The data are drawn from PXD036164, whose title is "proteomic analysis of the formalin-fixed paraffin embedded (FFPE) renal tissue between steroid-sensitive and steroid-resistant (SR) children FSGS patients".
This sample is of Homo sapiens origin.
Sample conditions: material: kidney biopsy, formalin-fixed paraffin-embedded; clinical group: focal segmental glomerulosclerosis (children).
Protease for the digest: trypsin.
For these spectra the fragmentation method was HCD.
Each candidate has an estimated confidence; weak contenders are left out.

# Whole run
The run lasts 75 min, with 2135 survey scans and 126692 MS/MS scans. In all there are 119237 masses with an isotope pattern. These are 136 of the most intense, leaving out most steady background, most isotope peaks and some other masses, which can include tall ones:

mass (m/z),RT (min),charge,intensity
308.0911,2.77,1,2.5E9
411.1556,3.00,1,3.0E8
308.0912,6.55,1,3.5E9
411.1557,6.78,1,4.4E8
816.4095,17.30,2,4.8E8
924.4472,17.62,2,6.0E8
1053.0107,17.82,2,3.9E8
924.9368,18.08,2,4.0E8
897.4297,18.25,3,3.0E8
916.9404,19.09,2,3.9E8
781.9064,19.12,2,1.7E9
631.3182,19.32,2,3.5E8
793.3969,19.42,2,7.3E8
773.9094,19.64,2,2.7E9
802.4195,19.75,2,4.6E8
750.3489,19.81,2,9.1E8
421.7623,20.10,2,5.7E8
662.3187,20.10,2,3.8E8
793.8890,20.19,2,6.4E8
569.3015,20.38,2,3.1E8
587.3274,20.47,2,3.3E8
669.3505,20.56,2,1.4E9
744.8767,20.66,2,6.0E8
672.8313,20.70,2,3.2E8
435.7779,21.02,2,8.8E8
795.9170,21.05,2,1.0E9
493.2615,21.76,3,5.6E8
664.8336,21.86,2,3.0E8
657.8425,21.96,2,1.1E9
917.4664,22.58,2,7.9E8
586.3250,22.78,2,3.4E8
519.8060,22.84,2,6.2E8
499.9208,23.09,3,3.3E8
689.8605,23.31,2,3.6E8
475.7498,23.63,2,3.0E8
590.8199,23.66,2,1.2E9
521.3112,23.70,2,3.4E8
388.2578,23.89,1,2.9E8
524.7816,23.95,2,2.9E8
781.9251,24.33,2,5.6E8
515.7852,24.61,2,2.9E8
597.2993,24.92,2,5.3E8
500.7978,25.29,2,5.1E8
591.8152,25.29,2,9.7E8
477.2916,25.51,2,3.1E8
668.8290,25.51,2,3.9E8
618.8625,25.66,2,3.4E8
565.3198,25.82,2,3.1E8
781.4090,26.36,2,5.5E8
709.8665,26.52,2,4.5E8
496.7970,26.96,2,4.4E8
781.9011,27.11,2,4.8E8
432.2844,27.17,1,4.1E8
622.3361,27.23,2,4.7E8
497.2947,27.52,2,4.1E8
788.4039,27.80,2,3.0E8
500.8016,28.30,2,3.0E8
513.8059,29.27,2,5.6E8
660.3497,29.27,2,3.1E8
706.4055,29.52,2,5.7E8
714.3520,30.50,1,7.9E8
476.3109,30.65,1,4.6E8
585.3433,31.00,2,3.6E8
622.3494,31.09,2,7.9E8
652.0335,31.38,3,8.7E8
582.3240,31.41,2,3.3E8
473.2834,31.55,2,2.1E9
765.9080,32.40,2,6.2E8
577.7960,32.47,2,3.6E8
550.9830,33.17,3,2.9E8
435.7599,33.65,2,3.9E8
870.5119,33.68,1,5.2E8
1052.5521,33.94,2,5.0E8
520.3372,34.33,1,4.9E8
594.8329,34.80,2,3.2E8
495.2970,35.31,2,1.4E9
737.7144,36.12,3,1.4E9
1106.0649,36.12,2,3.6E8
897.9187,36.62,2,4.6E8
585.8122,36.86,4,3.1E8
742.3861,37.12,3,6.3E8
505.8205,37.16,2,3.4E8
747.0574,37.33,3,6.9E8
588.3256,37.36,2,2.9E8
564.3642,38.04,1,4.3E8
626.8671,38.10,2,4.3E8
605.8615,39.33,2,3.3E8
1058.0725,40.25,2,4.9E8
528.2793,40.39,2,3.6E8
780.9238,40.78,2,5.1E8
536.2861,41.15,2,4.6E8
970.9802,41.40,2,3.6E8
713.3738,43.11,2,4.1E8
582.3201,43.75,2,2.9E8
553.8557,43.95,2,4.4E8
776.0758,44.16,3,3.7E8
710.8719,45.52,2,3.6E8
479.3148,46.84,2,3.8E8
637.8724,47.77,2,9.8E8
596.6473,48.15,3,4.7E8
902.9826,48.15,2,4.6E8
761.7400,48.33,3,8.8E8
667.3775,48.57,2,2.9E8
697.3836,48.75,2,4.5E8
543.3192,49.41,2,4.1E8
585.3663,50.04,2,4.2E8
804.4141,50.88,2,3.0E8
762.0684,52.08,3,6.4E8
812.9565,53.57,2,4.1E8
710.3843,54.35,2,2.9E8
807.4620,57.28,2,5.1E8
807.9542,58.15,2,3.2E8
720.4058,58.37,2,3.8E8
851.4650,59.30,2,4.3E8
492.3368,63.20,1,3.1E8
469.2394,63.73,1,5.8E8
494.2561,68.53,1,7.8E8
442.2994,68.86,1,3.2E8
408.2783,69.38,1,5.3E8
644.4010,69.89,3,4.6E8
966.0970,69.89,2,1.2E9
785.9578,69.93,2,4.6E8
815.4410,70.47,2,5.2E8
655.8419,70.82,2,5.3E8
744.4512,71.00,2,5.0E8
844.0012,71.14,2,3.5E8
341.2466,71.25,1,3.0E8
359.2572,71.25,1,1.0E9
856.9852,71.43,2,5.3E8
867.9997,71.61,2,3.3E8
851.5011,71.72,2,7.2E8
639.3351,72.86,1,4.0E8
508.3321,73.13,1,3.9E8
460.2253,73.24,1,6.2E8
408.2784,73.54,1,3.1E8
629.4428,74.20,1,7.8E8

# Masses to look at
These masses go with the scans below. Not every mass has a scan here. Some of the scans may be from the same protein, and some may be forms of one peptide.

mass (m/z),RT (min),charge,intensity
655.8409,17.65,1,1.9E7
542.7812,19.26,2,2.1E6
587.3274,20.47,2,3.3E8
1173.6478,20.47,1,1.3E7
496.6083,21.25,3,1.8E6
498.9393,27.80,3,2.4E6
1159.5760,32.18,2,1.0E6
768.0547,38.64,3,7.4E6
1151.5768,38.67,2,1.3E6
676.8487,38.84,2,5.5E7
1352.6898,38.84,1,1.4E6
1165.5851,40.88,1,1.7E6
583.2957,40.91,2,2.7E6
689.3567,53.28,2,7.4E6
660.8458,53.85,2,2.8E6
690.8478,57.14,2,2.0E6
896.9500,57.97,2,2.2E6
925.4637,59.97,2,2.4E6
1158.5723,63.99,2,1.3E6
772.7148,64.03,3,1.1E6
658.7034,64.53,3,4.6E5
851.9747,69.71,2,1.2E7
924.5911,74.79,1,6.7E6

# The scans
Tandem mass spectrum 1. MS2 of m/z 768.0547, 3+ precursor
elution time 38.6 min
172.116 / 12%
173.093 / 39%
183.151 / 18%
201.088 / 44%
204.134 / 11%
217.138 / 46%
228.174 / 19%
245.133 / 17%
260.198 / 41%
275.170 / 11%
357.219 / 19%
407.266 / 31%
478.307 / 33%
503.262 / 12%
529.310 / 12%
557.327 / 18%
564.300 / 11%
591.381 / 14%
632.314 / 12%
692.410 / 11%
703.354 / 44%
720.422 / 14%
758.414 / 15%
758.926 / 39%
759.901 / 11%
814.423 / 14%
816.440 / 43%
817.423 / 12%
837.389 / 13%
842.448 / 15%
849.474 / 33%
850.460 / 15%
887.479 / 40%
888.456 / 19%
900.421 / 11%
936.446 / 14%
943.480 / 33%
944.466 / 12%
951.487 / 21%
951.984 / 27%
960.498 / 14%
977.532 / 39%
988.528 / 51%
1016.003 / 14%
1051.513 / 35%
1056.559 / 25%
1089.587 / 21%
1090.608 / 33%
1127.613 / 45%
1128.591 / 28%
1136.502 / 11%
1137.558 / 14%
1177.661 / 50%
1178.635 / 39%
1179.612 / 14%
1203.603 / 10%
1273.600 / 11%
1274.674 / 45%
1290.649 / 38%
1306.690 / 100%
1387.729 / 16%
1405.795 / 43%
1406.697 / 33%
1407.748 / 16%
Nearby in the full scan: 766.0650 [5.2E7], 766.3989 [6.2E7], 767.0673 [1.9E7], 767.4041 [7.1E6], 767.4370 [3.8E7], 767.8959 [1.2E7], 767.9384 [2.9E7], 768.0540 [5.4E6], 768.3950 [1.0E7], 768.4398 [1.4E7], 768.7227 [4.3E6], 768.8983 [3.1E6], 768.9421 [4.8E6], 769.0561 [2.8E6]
Peptide candidates:
1) AEAESMYQIKYE[+14.0157]ELQSLAGK - doubtful, 15%
2) AEAESMYQIKYEE[+14.0157]LQSLAGK - doubtful, 15%
3) AEAESMYQIK[+14.0157]YEELQSLAGK - doubtful, 5%
4) another sequence or form - leaning, 65%
From: Keratin, type II cytoskeletal 8 (KRT8, P05787) (or a close relative), if the peptide is right
Annotated peaks for the first candidate:
  173.093 a2
  201.088 b2
  204.134 y2
  275.170 y3
  842.448 y14(2+)
  951.487 y16(2+)
  951.984 y16(2+) iso1
  988.528 y9
  1016.003 y17(2+)
  1051.513 y18(2+)

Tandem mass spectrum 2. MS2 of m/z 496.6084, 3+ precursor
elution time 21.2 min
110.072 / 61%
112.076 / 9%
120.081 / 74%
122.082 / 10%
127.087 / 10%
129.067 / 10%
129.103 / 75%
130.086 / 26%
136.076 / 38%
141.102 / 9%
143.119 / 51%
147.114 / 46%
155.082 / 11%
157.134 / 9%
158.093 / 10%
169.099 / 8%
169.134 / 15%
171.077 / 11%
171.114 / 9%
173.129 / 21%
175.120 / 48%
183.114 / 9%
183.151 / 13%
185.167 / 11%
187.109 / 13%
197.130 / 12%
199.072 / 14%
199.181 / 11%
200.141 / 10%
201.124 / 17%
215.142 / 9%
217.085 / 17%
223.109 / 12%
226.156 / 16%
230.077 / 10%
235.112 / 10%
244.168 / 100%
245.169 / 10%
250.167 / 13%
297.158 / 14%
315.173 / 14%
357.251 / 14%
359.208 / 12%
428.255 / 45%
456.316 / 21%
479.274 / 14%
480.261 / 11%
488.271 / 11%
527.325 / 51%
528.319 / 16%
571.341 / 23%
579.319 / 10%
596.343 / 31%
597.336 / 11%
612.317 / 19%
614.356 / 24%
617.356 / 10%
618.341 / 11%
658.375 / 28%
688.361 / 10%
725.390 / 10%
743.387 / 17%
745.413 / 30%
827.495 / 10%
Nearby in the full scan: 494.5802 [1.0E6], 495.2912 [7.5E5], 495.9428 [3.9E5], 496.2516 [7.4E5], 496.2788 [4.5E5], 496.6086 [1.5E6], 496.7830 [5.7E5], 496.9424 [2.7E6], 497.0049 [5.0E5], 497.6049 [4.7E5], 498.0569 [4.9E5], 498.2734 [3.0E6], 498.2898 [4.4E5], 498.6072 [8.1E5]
Peptide candidates: none found

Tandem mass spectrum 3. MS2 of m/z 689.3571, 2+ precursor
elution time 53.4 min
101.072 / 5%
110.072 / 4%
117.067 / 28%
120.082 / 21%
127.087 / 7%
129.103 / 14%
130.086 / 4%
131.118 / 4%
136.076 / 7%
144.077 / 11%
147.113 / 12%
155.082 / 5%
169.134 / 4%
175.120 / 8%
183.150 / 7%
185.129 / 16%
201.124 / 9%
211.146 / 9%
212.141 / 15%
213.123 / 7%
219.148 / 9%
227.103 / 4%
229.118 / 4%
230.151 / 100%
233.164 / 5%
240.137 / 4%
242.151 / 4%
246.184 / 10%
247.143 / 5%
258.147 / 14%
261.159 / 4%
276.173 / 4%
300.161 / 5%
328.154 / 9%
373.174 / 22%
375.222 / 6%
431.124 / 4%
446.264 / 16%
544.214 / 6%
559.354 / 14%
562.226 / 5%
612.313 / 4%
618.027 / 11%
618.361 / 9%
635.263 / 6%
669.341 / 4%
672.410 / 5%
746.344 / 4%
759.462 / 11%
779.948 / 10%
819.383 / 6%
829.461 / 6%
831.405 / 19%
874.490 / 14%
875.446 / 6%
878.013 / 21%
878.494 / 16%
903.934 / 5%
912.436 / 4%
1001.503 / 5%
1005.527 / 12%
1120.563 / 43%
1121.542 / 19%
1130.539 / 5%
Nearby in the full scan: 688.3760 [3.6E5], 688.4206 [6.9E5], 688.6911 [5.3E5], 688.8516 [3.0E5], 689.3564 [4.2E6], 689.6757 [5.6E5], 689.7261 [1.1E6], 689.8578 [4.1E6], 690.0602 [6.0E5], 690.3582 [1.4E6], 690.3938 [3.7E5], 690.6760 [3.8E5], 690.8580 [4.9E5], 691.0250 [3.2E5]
Peptide candidates:
1) [+57.0215]-SLDMDSIIAEVK - tentative, 55%
2) another sequence or form - tentative, 45%
From: Keratin, type II cytoskeletal 8 (KRT8, P05787) (or a close relative), if the peptide is right
Annotated peaks:
  117.067 a1
  129.103 y1-H2O
  130.086 y1-NH3
  147.113 y1
  185.129 int. IA
  201.124 int. SI
  229.118 int. LD
  230.151 a2
  240.137 b2-H2O
  246.184 y2
  258.147 b2
  373.174 b3
  375.222 y3
  446.264 y4
  559.354 y5
  759.462 y7
  874.490 y8
  1005.527 y9
  1120.563 y10

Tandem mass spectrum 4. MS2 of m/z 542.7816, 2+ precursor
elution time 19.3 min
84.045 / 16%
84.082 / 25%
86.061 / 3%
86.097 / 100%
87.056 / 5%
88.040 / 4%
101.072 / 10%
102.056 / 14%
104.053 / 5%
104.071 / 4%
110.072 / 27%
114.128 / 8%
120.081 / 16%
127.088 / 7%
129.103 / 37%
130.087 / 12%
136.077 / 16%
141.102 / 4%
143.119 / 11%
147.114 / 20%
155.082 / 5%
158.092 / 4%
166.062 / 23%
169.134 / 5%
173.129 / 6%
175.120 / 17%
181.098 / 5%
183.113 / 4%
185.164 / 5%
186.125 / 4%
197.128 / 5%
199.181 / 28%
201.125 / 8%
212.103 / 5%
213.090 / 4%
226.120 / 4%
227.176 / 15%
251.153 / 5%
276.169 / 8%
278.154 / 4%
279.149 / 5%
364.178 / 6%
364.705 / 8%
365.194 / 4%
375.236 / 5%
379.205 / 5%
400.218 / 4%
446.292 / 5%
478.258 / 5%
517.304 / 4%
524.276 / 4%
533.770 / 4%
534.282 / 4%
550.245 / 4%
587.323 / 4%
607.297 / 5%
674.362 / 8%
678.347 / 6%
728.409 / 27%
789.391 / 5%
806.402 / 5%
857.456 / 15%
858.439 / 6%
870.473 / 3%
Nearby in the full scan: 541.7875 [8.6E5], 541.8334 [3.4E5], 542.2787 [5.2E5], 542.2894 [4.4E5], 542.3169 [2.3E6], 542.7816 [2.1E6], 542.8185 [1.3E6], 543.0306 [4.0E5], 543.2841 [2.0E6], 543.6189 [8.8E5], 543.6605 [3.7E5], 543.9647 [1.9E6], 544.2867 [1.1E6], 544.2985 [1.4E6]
Peptide candidates: unidentified

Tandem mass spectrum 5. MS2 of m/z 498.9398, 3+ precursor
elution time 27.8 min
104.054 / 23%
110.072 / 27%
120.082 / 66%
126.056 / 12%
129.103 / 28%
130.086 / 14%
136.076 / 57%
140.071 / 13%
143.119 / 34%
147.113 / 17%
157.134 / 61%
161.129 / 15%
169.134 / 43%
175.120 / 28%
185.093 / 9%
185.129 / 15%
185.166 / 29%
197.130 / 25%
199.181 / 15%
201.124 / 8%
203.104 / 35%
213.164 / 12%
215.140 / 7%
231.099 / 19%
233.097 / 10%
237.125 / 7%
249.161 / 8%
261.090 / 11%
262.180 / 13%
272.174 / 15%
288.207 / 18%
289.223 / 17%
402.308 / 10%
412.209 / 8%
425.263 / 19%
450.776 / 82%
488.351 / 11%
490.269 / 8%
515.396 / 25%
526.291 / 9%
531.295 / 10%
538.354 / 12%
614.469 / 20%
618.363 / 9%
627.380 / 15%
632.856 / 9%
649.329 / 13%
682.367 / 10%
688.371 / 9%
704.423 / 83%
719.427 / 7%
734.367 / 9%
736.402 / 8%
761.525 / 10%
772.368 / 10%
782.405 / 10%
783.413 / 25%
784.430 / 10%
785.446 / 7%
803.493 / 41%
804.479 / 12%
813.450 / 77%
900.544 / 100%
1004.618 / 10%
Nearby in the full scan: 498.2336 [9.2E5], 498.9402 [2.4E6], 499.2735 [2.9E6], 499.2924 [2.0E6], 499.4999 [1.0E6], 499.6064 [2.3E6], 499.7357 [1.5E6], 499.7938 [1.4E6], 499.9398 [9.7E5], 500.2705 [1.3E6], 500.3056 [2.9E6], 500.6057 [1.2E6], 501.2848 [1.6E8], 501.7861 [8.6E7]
Peptide candidates:
1) TEMENEFVLIK[+14.0157]K - leaning, 75%
2) another sequence or form - doubtful, 25%
From: Keratin, type II cytoskeletal 8 (KRT8, P05787) (or a close relative), if the peptide is right
Annotated peaks:
  104.054 immonium M
  120.082 immonium F
  129.103 y1-H2O
  130.086 y1-NH3
  147.113 y1
  203.104 a2
  231.099 b2
  289.223 y2
  402.308 y3
  515.396 y4
  614.469 y5
  632.856 y10(2+)
  688.371 y11-H2O(2+)
  761.525 y6
  1004.618 y8

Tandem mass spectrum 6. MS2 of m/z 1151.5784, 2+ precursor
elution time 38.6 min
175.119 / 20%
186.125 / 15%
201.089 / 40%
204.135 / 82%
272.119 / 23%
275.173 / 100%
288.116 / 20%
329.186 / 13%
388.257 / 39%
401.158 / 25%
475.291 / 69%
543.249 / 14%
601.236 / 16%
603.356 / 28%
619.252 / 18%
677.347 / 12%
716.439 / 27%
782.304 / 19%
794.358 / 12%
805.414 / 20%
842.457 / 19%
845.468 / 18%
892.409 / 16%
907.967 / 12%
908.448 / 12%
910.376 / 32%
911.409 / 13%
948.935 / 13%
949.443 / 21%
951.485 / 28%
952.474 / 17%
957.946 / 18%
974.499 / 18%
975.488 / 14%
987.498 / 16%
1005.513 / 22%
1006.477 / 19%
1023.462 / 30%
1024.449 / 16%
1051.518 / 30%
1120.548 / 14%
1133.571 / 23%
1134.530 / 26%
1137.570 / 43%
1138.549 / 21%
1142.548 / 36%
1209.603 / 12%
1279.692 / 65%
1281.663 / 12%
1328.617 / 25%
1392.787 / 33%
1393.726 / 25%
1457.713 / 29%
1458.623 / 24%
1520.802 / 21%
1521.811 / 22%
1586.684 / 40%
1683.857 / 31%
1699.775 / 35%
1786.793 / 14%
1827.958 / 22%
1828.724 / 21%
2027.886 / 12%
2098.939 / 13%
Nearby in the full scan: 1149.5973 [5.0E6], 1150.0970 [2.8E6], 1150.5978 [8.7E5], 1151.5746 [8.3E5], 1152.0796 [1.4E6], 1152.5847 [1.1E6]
Peptide candidates:
1) AEAESMYQIK[+14.0157]YEELQSLAGK - fairly confident, 90%
From: Keratin, type II cytoskeletal 8 (KRT8, P05787) (or a close relative)
Annotated peaks:
  186.125 y2-H2O
  201.089 b2
  204.135 y2
  275.173 y3
  388.257 y4
  475.291 y5
  601.236 b6-H2O
  603.356 y6
  716.439 y7
  782.304 b7
  842.457 y14(2+)
  845.468 y8
  907.967 y15(2+)
  910.376 b8
  948.935 b16-H2O(2+)
  949.443 b16-NH3(2+)
  951.485 y16(2+)
  957.946 b16(2+)
  974.499 y9
  1023.462 b9
  1051.518 y18(2+)
  1120.548 y10-NH3
  1137.570 y10
  1142.548 precursor-H2O(2+)
  1279.692 y11
  1328.617 b11
  1392.787 y12
  1520.802 y13
  1521.811 y13 iso1
  1586.684 b13
  1699.775 b14

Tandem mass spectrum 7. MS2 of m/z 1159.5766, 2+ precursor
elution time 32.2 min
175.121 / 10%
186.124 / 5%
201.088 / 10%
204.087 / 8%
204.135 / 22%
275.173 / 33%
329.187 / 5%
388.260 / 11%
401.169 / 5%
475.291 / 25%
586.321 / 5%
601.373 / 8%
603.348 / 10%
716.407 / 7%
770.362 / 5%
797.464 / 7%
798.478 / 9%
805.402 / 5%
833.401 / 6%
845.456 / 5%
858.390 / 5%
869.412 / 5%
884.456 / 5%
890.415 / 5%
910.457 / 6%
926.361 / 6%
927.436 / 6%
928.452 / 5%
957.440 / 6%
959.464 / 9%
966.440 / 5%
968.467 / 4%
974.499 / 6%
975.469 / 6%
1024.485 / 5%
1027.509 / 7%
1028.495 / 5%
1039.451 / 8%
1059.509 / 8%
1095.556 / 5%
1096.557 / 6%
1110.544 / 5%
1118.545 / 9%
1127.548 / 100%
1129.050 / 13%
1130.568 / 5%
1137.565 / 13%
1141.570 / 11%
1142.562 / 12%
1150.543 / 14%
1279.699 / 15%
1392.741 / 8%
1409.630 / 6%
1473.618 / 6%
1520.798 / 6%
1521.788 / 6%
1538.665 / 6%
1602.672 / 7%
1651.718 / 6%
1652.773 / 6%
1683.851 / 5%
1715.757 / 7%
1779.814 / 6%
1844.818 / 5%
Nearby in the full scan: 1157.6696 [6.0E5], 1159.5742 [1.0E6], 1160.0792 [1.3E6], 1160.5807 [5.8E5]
Compared with scan 6, the neutral mass is about 16.00 Da heavier. The peaks in common include scan 6's y3, y4, y5, y6, y8, y9, y10 and y11. Moved by the same mass, divided by the ion's charge: scan 6's b8 to 926.361, b9 to 1039.451, b13 to 1602.672, b14 to 1715.757, y18(2+) to 1059.509.
Peptide candidates:
1) AEAESM[+15.9949]YQIK[+14.0157]YEELQSLAGK - fairly confident, 85%
2) another sequence or form - doubtful, 15%
From: Keratin, type II cytoskeletal 8 (KRT8, P05787) (or a close relative)
Annotated peaks:
  186.124 y2-H2O
  201.088 b2
  204.135 y2
  275.173 y3
  388.260 y4
  401.169 b4
  475.291 y5
  586.321 y6-NH3
  603.348 y6
  845.456 y8
  858.390 b14(2+)
  926.361 b8
  957.440 b16-NH3(2+)
  974.499 y9
  1039.451 b9
  1059.509 y18(2+)
  1137.565 y10
  1150.543 precursor-H2O(2+)
  1279.699 y11
  1602.672 b13
  1715.757 b14

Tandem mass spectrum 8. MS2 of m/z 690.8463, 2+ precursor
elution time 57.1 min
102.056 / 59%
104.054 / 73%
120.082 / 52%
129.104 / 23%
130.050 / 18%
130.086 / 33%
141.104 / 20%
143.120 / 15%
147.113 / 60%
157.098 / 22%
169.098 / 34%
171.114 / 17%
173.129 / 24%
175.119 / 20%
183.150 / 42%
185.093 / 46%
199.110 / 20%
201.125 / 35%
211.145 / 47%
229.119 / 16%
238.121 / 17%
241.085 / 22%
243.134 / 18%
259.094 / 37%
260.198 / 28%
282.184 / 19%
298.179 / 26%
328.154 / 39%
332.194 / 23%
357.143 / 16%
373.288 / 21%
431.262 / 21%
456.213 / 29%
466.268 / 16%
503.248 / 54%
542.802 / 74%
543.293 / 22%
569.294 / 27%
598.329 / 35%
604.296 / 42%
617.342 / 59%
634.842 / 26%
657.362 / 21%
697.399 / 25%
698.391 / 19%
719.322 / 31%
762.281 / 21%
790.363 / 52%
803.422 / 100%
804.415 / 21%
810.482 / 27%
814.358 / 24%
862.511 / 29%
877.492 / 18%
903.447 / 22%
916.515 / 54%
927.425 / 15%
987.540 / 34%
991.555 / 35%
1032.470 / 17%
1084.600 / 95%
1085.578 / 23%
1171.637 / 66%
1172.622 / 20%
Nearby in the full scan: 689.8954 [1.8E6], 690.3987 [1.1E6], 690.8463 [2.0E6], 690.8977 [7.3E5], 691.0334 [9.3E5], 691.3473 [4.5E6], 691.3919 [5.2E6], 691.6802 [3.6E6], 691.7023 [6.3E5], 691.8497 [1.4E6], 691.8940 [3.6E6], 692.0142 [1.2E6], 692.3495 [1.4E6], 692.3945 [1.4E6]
Peptide candidates:
1) [+27.9949]-TEMENEFVLIK - fairly confident, 85%
2) another sequence or form - doubtful, 15%
From: Keratin, type II cytoskeletal 8 (KRT8, P05787) (or a close relative)
Annotated peaks:
  102.056 a1
  104.054 immonium M
  120.082 immonium F
  129.104 y1-H2O
  130.050 b1
  130.086 y1-NH3
  147.113 y1
  241.085 b2-H2O
  259.094 b2
  260.198 y2
  373.288 y3
  762.281 b6
  862.511 y7
  991.555 y8

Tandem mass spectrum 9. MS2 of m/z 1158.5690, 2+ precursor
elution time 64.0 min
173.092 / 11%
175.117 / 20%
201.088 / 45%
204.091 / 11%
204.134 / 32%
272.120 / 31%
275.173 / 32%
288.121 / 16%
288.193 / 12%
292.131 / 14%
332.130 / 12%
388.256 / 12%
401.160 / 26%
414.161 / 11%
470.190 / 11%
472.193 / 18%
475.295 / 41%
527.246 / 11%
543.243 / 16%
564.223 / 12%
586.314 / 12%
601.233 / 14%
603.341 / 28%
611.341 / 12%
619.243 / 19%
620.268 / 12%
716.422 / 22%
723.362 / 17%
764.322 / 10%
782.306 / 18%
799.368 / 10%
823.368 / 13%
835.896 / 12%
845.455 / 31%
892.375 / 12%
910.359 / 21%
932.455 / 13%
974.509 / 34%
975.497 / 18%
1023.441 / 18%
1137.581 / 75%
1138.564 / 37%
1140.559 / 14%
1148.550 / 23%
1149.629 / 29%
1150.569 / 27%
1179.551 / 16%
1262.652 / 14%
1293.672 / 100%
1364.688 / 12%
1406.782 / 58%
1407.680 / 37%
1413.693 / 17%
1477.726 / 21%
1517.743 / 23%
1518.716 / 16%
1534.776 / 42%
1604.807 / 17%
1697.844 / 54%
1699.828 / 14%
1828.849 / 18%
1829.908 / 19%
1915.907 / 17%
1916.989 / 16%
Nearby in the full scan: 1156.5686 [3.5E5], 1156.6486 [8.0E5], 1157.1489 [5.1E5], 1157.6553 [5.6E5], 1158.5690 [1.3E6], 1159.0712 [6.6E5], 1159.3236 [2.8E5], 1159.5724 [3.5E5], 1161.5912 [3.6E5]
Relative to scan 6, the neutral mass is about 13.98 Da heavier. Recurring here: scan 6's b9, y2, y3, y4, y5, y7, y9 and y10. Shifted by that mass: that scan's y11 to 1293.672.
Peptide candidates:
1) AEAESMYQIK[+27.9949]YEELQSLAGK - fairly confident, 90%
From: Keratin, type II cytoskeletal 8 (KRT8, P05787) (or a close relative)
Annotated peaks:
  173.092 a2
  201.088 b2
  204.134 y2
  272.120 b3
  275.173 y3
  288.121 int. AES
  292.131 int. YQ
  388.256 y4
  401.160 b4
  470.190 b5-H2O
  475.295 y5
  586.314 y6-NH3
  601.233 b6-H2O
  603.341 y6
  619.243 b6
  716.422 y7
  782.306 b7
  910.359 b8
  974.509 y9
  1023.441 b9
  1137.581 y10
  1179.551 b10
  1293.672 y11
  1697.844 y14

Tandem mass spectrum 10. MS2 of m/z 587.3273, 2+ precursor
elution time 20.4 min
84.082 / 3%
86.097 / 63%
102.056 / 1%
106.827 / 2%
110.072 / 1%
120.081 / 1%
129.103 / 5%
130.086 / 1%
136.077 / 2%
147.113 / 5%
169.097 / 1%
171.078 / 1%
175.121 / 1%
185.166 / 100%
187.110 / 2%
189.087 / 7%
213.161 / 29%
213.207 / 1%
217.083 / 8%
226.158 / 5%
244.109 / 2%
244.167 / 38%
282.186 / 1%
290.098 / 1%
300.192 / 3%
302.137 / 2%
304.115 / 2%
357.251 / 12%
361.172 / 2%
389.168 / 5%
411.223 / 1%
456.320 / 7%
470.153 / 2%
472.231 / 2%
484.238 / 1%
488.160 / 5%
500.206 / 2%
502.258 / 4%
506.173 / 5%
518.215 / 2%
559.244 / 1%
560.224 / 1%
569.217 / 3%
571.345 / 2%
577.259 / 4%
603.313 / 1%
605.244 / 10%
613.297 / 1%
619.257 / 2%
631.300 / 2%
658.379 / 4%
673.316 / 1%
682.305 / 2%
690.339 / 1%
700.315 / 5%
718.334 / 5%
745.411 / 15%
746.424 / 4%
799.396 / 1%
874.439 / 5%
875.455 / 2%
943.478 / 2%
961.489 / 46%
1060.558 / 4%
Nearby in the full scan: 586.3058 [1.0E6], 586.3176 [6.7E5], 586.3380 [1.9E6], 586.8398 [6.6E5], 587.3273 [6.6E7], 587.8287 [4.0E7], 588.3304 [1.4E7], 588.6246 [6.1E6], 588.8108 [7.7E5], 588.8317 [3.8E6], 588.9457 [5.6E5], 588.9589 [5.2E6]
Peptide candidates:
1) LVSESSDVLPK - confident, 99%
From: Keratin, type II cytoskeletal 8 (KRT8, P05787) (or a close relative)
Annotated peaks:
  84.082 immonium K-NH3
  86.097 immonium L/I
  102.056 immonium E
  129.103 y1-H2O
  130.086 y1-NH3
  147.113 y1
  169.097 int. VS-H2O
  185.166 a2
  187.110 int. VS
  189.087 int. SE-CO
  213.161 b2
  217.083 int. SE
  226.158 y2-H2O
  244.167 y2
  290.098 int. SSD
  300.192 b3
  302.137 int. SDV
  304.115 int. SES
  357.251 y3
  389.168 int. SSDV
  411.223 b4-H2O
  456.320 y4
  571.345 y5
  658.379 y6
  700.315 b7-H2O
  718.334 b7
  745.411 y7
  943.478 y9-H2O
  961.489 y9
  1060.558 y10

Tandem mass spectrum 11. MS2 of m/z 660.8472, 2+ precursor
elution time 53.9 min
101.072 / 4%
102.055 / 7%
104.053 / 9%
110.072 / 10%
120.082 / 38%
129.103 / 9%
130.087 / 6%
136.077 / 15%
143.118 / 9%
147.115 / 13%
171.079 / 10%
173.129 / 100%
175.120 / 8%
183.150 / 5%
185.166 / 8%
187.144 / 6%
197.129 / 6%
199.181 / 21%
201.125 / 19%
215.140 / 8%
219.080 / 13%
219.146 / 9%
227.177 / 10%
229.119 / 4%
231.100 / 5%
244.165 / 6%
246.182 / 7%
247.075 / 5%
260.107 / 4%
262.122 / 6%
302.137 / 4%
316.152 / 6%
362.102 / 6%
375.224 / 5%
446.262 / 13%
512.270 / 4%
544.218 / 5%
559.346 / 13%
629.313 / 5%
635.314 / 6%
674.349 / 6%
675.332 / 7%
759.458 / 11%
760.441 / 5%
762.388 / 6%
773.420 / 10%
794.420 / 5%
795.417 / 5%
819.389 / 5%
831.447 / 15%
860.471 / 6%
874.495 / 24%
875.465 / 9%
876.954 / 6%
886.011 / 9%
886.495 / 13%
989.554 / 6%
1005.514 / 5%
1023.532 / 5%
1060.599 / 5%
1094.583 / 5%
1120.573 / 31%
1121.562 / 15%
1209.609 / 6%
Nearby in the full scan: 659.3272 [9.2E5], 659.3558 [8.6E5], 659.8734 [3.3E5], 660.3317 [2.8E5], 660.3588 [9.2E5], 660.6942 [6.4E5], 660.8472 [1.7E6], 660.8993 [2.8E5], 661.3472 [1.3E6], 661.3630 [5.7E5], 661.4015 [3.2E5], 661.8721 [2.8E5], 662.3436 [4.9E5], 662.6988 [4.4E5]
Peptide candidates:
1) SLDMDSIIAEVK - confident, 99%
From: Keratin, type II cytoskeletal 8 (KRT8, P05787) (or a close relative)
Annotated peaks:
  102.055 immonium E
  104.053 immonium M
  129.103 y1-H2O
  130.087 y1-NH3
  147.115 y1
  173.129 a2
  199.181 int. II-CO
  201.125 b2
  219.080 int. DM-CO
  227.177 int. II
  229.119 int. LD
  246.182 y2
  247.075 int. DM
  316.152 b3
  362.102 int. DMD
  375.224 y3
  446.262 y4
  544.218 b5-H2O
  559.346 y5
  759.458 y7
  874.495 y8
  1005.514 y9
  1120.573 y10

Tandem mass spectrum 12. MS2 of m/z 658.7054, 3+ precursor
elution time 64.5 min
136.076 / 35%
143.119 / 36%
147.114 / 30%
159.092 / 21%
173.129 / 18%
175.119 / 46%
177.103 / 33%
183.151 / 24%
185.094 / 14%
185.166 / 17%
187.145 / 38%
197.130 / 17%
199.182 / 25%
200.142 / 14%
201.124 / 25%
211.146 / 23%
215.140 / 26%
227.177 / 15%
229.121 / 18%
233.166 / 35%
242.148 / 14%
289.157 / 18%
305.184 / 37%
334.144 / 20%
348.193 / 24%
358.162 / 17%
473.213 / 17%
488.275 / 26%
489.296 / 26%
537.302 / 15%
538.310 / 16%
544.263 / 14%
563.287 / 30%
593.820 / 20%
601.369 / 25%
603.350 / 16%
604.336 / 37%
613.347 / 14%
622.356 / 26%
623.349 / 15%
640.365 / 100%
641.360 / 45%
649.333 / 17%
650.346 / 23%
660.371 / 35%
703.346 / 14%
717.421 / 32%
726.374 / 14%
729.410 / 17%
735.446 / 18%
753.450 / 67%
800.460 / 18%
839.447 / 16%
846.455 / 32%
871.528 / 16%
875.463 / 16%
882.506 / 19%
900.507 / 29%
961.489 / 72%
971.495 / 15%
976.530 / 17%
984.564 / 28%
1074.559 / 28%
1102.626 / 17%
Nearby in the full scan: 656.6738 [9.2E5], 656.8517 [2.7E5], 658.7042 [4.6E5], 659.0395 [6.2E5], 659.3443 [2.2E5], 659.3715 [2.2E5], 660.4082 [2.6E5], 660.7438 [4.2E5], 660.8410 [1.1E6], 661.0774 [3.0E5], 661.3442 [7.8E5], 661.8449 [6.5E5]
Peptide candidates:
1) EK[+14.0157]APSIIFIDELDAIGTK - leaning, 65%
2) E[+14.0157]KAPSIIFIDELDAIGTK - doubtful, 25%
3) another sequence or form - doubtful, 10%
From: 26S proteasome regulatory subunit 6A (PSMC3, P17980)
Annotated peaks for the first candidate:
  147.114 y1
  201.124 y4-NH3(2+)
  242.148 int. AIG
  305.184 y3
  358.162 int. IDE
  489.296 y5
  604.336 y6
  622.356 b6-H2O
  623.349 b6-NH3
  640.365 b6
  717.421 y7
  735.446 b7-H2O
  753.450 b7
  846.455 y8
  882.506 b8-H2O
  900.507 b8
  961.489 y9
  1074.559 y10

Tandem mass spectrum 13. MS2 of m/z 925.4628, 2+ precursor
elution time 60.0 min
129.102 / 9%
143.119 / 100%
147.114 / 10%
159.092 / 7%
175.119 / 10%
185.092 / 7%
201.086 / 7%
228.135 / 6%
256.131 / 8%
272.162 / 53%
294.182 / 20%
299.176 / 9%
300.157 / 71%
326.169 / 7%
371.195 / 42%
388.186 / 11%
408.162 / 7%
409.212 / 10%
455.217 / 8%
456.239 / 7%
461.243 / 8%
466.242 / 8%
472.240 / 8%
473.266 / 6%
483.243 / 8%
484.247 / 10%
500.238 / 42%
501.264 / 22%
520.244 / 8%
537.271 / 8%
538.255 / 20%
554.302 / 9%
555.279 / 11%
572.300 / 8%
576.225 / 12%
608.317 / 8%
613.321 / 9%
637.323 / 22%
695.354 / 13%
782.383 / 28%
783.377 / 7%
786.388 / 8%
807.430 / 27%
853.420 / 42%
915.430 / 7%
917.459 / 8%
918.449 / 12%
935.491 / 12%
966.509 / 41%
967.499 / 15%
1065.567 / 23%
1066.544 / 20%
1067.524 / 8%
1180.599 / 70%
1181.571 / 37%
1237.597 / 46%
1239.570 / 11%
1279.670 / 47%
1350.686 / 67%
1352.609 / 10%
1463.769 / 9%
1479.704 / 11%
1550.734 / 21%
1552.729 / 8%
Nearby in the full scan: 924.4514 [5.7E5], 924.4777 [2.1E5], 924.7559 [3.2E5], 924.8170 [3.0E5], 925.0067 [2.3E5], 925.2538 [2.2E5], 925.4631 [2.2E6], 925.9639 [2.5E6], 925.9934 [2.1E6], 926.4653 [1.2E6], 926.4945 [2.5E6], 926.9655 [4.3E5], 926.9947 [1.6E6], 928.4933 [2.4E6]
Peptide candidates:
1) [+57.0215]-LEAELGNMQGLVEDFK - leaning, 70%
2) another sequence or form - doubtful, 30%
From: Keratin, type II cytoskeletal 8 (KRT8, P05787) (or a close relative), if the peptide is right
Annotated peaks:
  129.102 y1-H2O
  143.119 a1
  147.114 y1
  272.162 a2
  294.182 y2
  299.176 int. QGL
  300.157 b2
  371.195 b3
  409.212 y3
  472.240 a4
  500.238 b4
  520.244 y4-H2O
  538.255 y4
  613.321 b5
  637.323 y5
  807.430 y7
  915.430 b8
  935.491 y8
  1237.597 y11
  1350.686 y12

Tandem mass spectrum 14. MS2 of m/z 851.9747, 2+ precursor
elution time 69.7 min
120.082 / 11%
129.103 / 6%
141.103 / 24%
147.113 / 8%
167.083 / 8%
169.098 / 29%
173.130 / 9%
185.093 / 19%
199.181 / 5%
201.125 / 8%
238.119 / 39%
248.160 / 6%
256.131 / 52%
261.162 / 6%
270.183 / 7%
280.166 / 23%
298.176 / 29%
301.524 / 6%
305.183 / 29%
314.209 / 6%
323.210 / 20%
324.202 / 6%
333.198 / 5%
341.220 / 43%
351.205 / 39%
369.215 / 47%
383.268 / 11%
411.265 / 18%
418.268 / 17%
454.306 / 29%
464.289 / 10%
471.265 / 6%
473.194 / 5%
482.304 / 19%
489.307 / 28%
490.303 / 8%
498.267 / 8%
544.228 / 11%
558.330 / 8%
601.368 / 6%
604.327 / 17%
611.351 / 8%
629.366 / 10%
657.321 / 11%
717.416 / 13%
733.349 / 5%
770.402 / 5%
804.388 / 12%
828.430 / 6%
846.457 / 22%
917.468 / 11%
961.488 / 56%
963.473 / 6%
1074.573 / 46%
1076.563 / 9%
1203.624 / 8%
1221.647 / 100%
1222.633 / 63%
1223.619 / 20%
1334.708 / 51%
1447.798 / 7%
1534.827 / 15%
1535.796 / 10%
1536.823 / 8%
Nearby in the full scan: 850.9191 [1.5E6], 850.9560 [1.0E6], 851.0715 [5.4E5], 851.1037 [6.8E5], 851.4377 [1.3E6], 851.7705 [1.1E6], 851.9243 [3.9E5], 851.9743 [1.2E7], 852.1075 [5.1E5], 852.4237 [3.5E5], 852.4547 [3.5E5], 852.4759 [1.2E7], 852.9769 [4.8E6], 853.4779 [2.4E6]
Peptide candidates:
1) APSIIFIDELDAIGTK - confident, 99%
From: 26S proteasome regulatory subunit 6A (PSMC3, P17980)
Annotated peaks:
  120.082 immonium F
  129.103 y1-H2O
  141.103 a2
  147.113 y1
  167.083 int. PS-H2O
  169.098 b2
  173.130 int. SI-CO
  185.093 int. PS
  201.125 int. SI
  238.119 b3-H2O
  248.160 y2
  256.131 b3
  261.162 int. IF
  280.166 int. PSI-H2O
  298.176 int. PSI
  305.183 y3
  314.209 int. SII
  341.220 a4
  351.205 b4-H2O
  369.215 b4
  418.268 y4
  454.306 a5
  464.289 b5-H2O
  482.304 b5
  489.307 y5
  558.330 int. PSIIF
  604.327 y6
  611.351 b6-H2O
  629.366 b6
  717.416 y7
  846.457 y8
  961.488 y9
  1074.573 y10
  1203.624 y11-H2O
  1221.647 y11
  1334.708 y12
  1447.798 y13
  1534.827 y14

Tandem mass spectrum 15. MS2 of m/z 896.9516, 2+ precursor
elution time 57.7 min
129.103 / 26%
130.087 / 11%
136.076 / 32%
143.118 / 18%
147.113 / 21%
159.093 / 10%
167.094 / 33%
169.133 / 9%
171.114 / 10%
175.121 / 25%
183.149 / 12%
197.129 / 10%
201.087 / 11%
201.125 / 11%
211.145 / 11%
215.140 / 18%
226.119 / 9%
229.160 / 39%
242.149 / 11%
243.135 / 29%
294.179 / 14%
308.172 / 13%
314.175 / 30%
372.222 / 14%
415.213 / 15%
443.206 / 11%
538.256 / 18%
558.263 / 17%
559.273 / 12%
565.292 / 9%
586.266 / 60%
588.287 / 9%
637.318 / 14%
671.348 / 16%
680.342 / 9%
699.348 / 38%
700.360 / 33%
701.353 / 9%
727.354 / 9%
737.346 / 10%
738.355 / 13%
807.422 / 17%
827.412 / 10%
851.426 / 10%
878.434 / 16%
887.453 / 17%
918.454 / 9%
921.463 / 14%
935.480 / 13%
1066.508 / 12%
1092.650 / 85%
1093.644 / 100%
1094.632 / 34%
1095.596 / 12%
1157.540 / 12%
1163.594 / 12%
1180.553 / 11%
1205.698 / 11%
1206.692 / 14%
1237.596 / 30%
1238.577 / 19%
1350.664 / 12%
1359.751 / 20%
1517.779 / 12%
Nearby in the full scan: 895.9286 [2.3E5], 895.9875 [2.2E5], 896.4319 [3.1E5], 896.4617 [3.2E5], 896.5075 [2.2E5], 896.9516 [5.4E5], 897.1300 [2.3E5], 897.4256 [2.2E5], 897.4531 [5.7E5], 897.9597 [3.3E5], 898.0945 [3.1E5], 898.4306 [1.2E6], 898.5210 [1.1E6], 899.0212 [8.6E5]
Peptide candidates:
1) LEAELGNMQGLVEDFK - confident, 99%
From: Keratin, type II cytoskeletal 8 (KRT8, P05787) (or a close relative)
Annotated peaks:
  129.103 y1-H2O
  130.087 y1-NH3
  147.113 y1
  215.140 a2
  243.135 b2
  294.179 y2
  314.175 b3
  443.206 b4
  538.256 y4
  637.318 y5
  727.354 b7
  807.422 y7
  918.454 y8-NH3
  935.480 y8
  1066.508 y9
  1180.553 y10
  1237.596 y11
  1350.664 y12

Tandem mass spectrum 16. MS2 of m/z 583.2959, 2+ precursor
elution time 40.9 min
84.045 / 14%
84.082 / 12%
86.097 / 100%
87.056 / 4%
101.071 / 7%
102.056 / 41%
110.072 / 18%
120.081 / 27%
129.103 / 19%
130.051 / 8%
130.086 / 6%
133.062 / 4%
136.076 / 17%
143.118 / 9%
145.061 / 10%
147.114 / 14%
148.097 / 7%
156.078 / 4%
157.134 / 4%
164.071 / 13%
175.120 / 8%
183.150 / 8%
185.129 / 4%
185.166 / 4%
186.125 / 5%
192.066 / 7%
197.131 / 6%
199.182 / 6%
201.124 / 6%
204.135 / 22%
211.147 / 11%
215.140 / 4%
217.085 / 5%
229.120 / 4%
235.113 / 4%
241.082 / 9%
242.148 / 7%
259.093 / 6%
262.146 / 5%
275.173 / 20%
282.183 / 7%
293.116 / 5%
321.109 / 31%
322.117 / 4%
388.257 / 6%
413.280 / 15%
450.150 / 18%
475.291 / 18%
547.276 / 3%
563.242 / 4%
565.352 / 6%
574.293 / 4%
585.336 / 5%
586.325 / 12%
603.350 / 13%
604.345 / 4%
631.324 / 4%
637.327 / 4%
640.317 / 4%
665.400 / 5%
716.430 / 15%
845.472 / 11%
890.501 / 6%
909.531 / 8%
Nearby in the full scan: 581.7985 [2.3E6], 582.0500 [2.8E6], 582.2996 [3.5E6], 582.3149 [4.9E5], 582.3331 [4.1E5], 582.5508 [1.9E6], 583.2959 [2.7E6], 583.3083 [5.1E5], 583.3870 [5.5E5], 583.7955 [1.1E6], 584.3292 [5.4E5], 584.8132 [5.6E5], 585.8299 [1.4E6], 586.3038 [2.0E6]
Relative to scan 9, the neutral mass is about 1150.55 Da lighter. Recurring here: that scan's y2, y3, y4, y5, y6 and y7.
Peptide candidates:
1) [+27.9949]-YEELQSLAGK - fairly confident, 90%
From: Keratin, type II cytoskeletal 8 (KRT8, P05787) (or a close relative)
Annotated peaks:
  84.045 immonium E-H2O
  84.082 immonium K-NH3
  86.097 immonium L/I
  101.071 immonium Q
  102.056 immonium E
  129.103 y1-H2O
  130.086 y1-NH3
  136.076 immonium Y
  147.114 y1
  157.134 int. LA-CO
  164.071 a1
  185.129 int. LA
  186.125 y2-H2O
  192.066 b1
  201.124 int. SL
  204.135 y2
  241.082 int. EE-H2O
  259.093 int. EE
  275.173 y3
  293.116 a2
  321.109 b2
  388.257 y4
  450.150 b3
  475.291 y5
  563.242 b4
  574.293 precursor-H2O(2+)
  585.336 y6-H2O
  586.325 y6-NH3
  603.350 y6
  716.430 y7
  845.472 y8

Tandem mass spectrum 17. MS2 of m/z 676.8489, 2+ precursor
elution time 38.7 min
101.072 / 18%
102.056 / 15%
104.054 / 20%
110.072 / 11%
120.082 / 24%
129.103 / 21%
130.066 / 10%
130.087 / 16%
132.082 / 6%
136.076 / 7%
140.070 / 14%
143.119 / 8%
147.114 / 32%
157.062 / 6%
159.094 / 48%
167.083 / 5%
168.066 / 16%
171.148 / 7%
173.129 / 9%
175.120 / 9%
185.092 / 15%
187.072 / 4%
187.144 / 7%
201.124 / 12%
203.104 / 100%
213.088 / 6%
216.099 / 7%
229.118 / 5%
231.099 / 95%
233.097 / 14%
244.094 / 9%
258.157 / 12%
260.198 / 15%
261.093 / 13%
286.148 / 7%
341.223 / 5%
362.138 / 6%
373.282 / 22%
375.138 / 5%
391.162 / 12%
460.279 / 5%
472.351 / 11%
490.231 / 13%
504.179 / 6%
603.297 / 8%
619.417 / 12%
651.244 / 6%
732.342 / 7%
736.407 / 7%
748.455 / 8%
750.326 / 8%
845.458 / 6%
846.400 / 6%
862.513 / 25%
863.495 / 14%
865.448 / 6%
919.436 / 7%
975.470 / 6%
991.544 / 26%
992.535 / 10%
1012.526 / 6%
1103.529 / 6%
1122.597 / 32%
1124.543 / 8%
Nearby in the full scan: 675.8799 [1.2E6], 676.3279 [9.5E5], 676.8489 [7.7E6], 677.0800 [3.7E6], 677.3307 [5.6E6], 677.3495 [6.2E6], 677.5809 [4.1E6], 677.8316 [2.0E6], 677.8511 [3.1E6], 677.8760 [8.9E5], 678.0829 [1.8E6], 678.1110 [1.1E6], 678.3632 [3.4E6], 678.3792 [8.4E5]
Against scan 8, the neutral mass is about 27.99 Da lighter. The peaks in common include scan 8's y1, y2, y3, y7 and y8. Moved by the same mass: scan 8's b2 to 231.099.
Peptide candidates:
1) TEMENEFVLIK - confident, 99%
From: Keratin, type II cytoskeletal 8 (KRT8, P05787) (or a close relative)
Annotated peaks:
  102.056 immonium E
  104.054 immonium M
  120.082 immonium F
  129.103 y1-H2O
  130.087 y1-NH3
  147.114 y1
  203.104 a2
  213.088 b2-H2O
  216.099 int. EN-CO
  231.099 b2
  233.097 int. EM-CO
  244.094 int. EN
  260.198 y2
  261.093 int. EM
  362.138 b3
  373.282 y3
  391.162 int. NEF
  472.351 y4
  490.231 int. NEFV
  504.179 int. EMEN
  619.417 y5
  748.455 y6
  862.513 y7
  991.544 y8
  1122.597 y9

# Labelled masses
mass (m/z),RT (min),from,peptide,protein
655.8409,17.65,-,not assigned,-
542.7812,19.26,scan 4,not assigned,-
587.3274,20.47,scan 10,LVSESSDVLPK,KRT8 (or a close relative)
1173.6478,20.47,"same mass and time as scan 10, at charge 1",LVSESSDVLPK,KRT8 (or a close relative)
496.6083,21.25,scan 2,not assigned,-
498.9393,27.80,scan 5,TEMENEFVLIK[+14.0157]K (uncertain),"KRT8 (or a close relative), if the peptide is right"
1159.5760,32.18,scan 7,AEAESM[+15.9949]YQIK[+14.0157]YEELQSLAGK,KRT8 (or a close relative)
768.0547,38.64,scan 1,AEAESMYQIKYE[+14.0157]ELQSLAGK (only a guess),"KRT8 (or a close relative), if the peptide is right"
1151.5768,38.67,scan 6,AEAESMYQIK[+14.0157]YEELQSLAGK,KRT8 (or a close relative)
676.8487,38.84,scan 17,TEMENEFVLIK,KRT8 (or a close relative)
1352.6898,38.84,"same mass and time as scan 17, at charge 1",TEMENEFVLIK,KRT8 (or a close relative)
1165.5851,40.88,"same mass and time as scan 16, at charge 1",[+27.9949]-YEELQSLAGK,KRT8 (or a close relative)
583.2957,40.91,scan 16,[+27.9949]-YEELQSLAGK,KRT8 (or a close relative)
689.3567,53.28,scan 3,[+57.0215]-SLDMDSIIAEVK (uncertain),"KRT8 (or a close relative), if the peptide is right"
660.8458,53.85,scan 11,SLDMDSIIAEVK,KRT8 (or a close relative)
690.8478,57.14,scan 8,[+27.9949]-TEMENEFVLIK,KRT8 (or a close relative)
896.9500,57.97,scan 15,LEAELGNMQGLVEDFK,KRT8 (or a close relative)
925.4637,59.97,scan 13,[+57.0215]-LEAELGNMQGLVEDFK (uncertain),"KRT8 (or a close relative), if the peptide is right"
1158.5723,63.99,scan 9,AEAESMYQIK[+27.9949]YEELQSLAGK,KRT8 (or a close relative)
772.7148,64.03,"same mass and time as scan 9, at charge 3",AEAESMYQIK[+27.9949]YEELQSLAGK,KRT8 (or a close relative)
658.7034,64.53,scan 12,EK[+14.0157]APSIIFIDELDAIGTK (site uncertain),PSMC3
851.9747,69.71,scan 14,APSIIFIDELDAIGTK,PSMC3
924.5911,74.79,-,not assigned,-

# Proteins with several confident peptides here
- Scans 6, 7, 8, 9, 10, 11, 15, 16 and 17: 6 peptides of Keratin, type II cytoskeletal 8 (KRT8, P05787). These scans cover residues 161-176, 187-197, 253-264, 276-295 and 473-483 of its 483 residues. Scans 1, 3, 5 and 13 may belong here too.
- Scans 12 and 14: 2 peptides of 26S proteasome regulatory subunit 6A (PSMC3, P17980). These scans cover residues 277-294 of its 439 residues.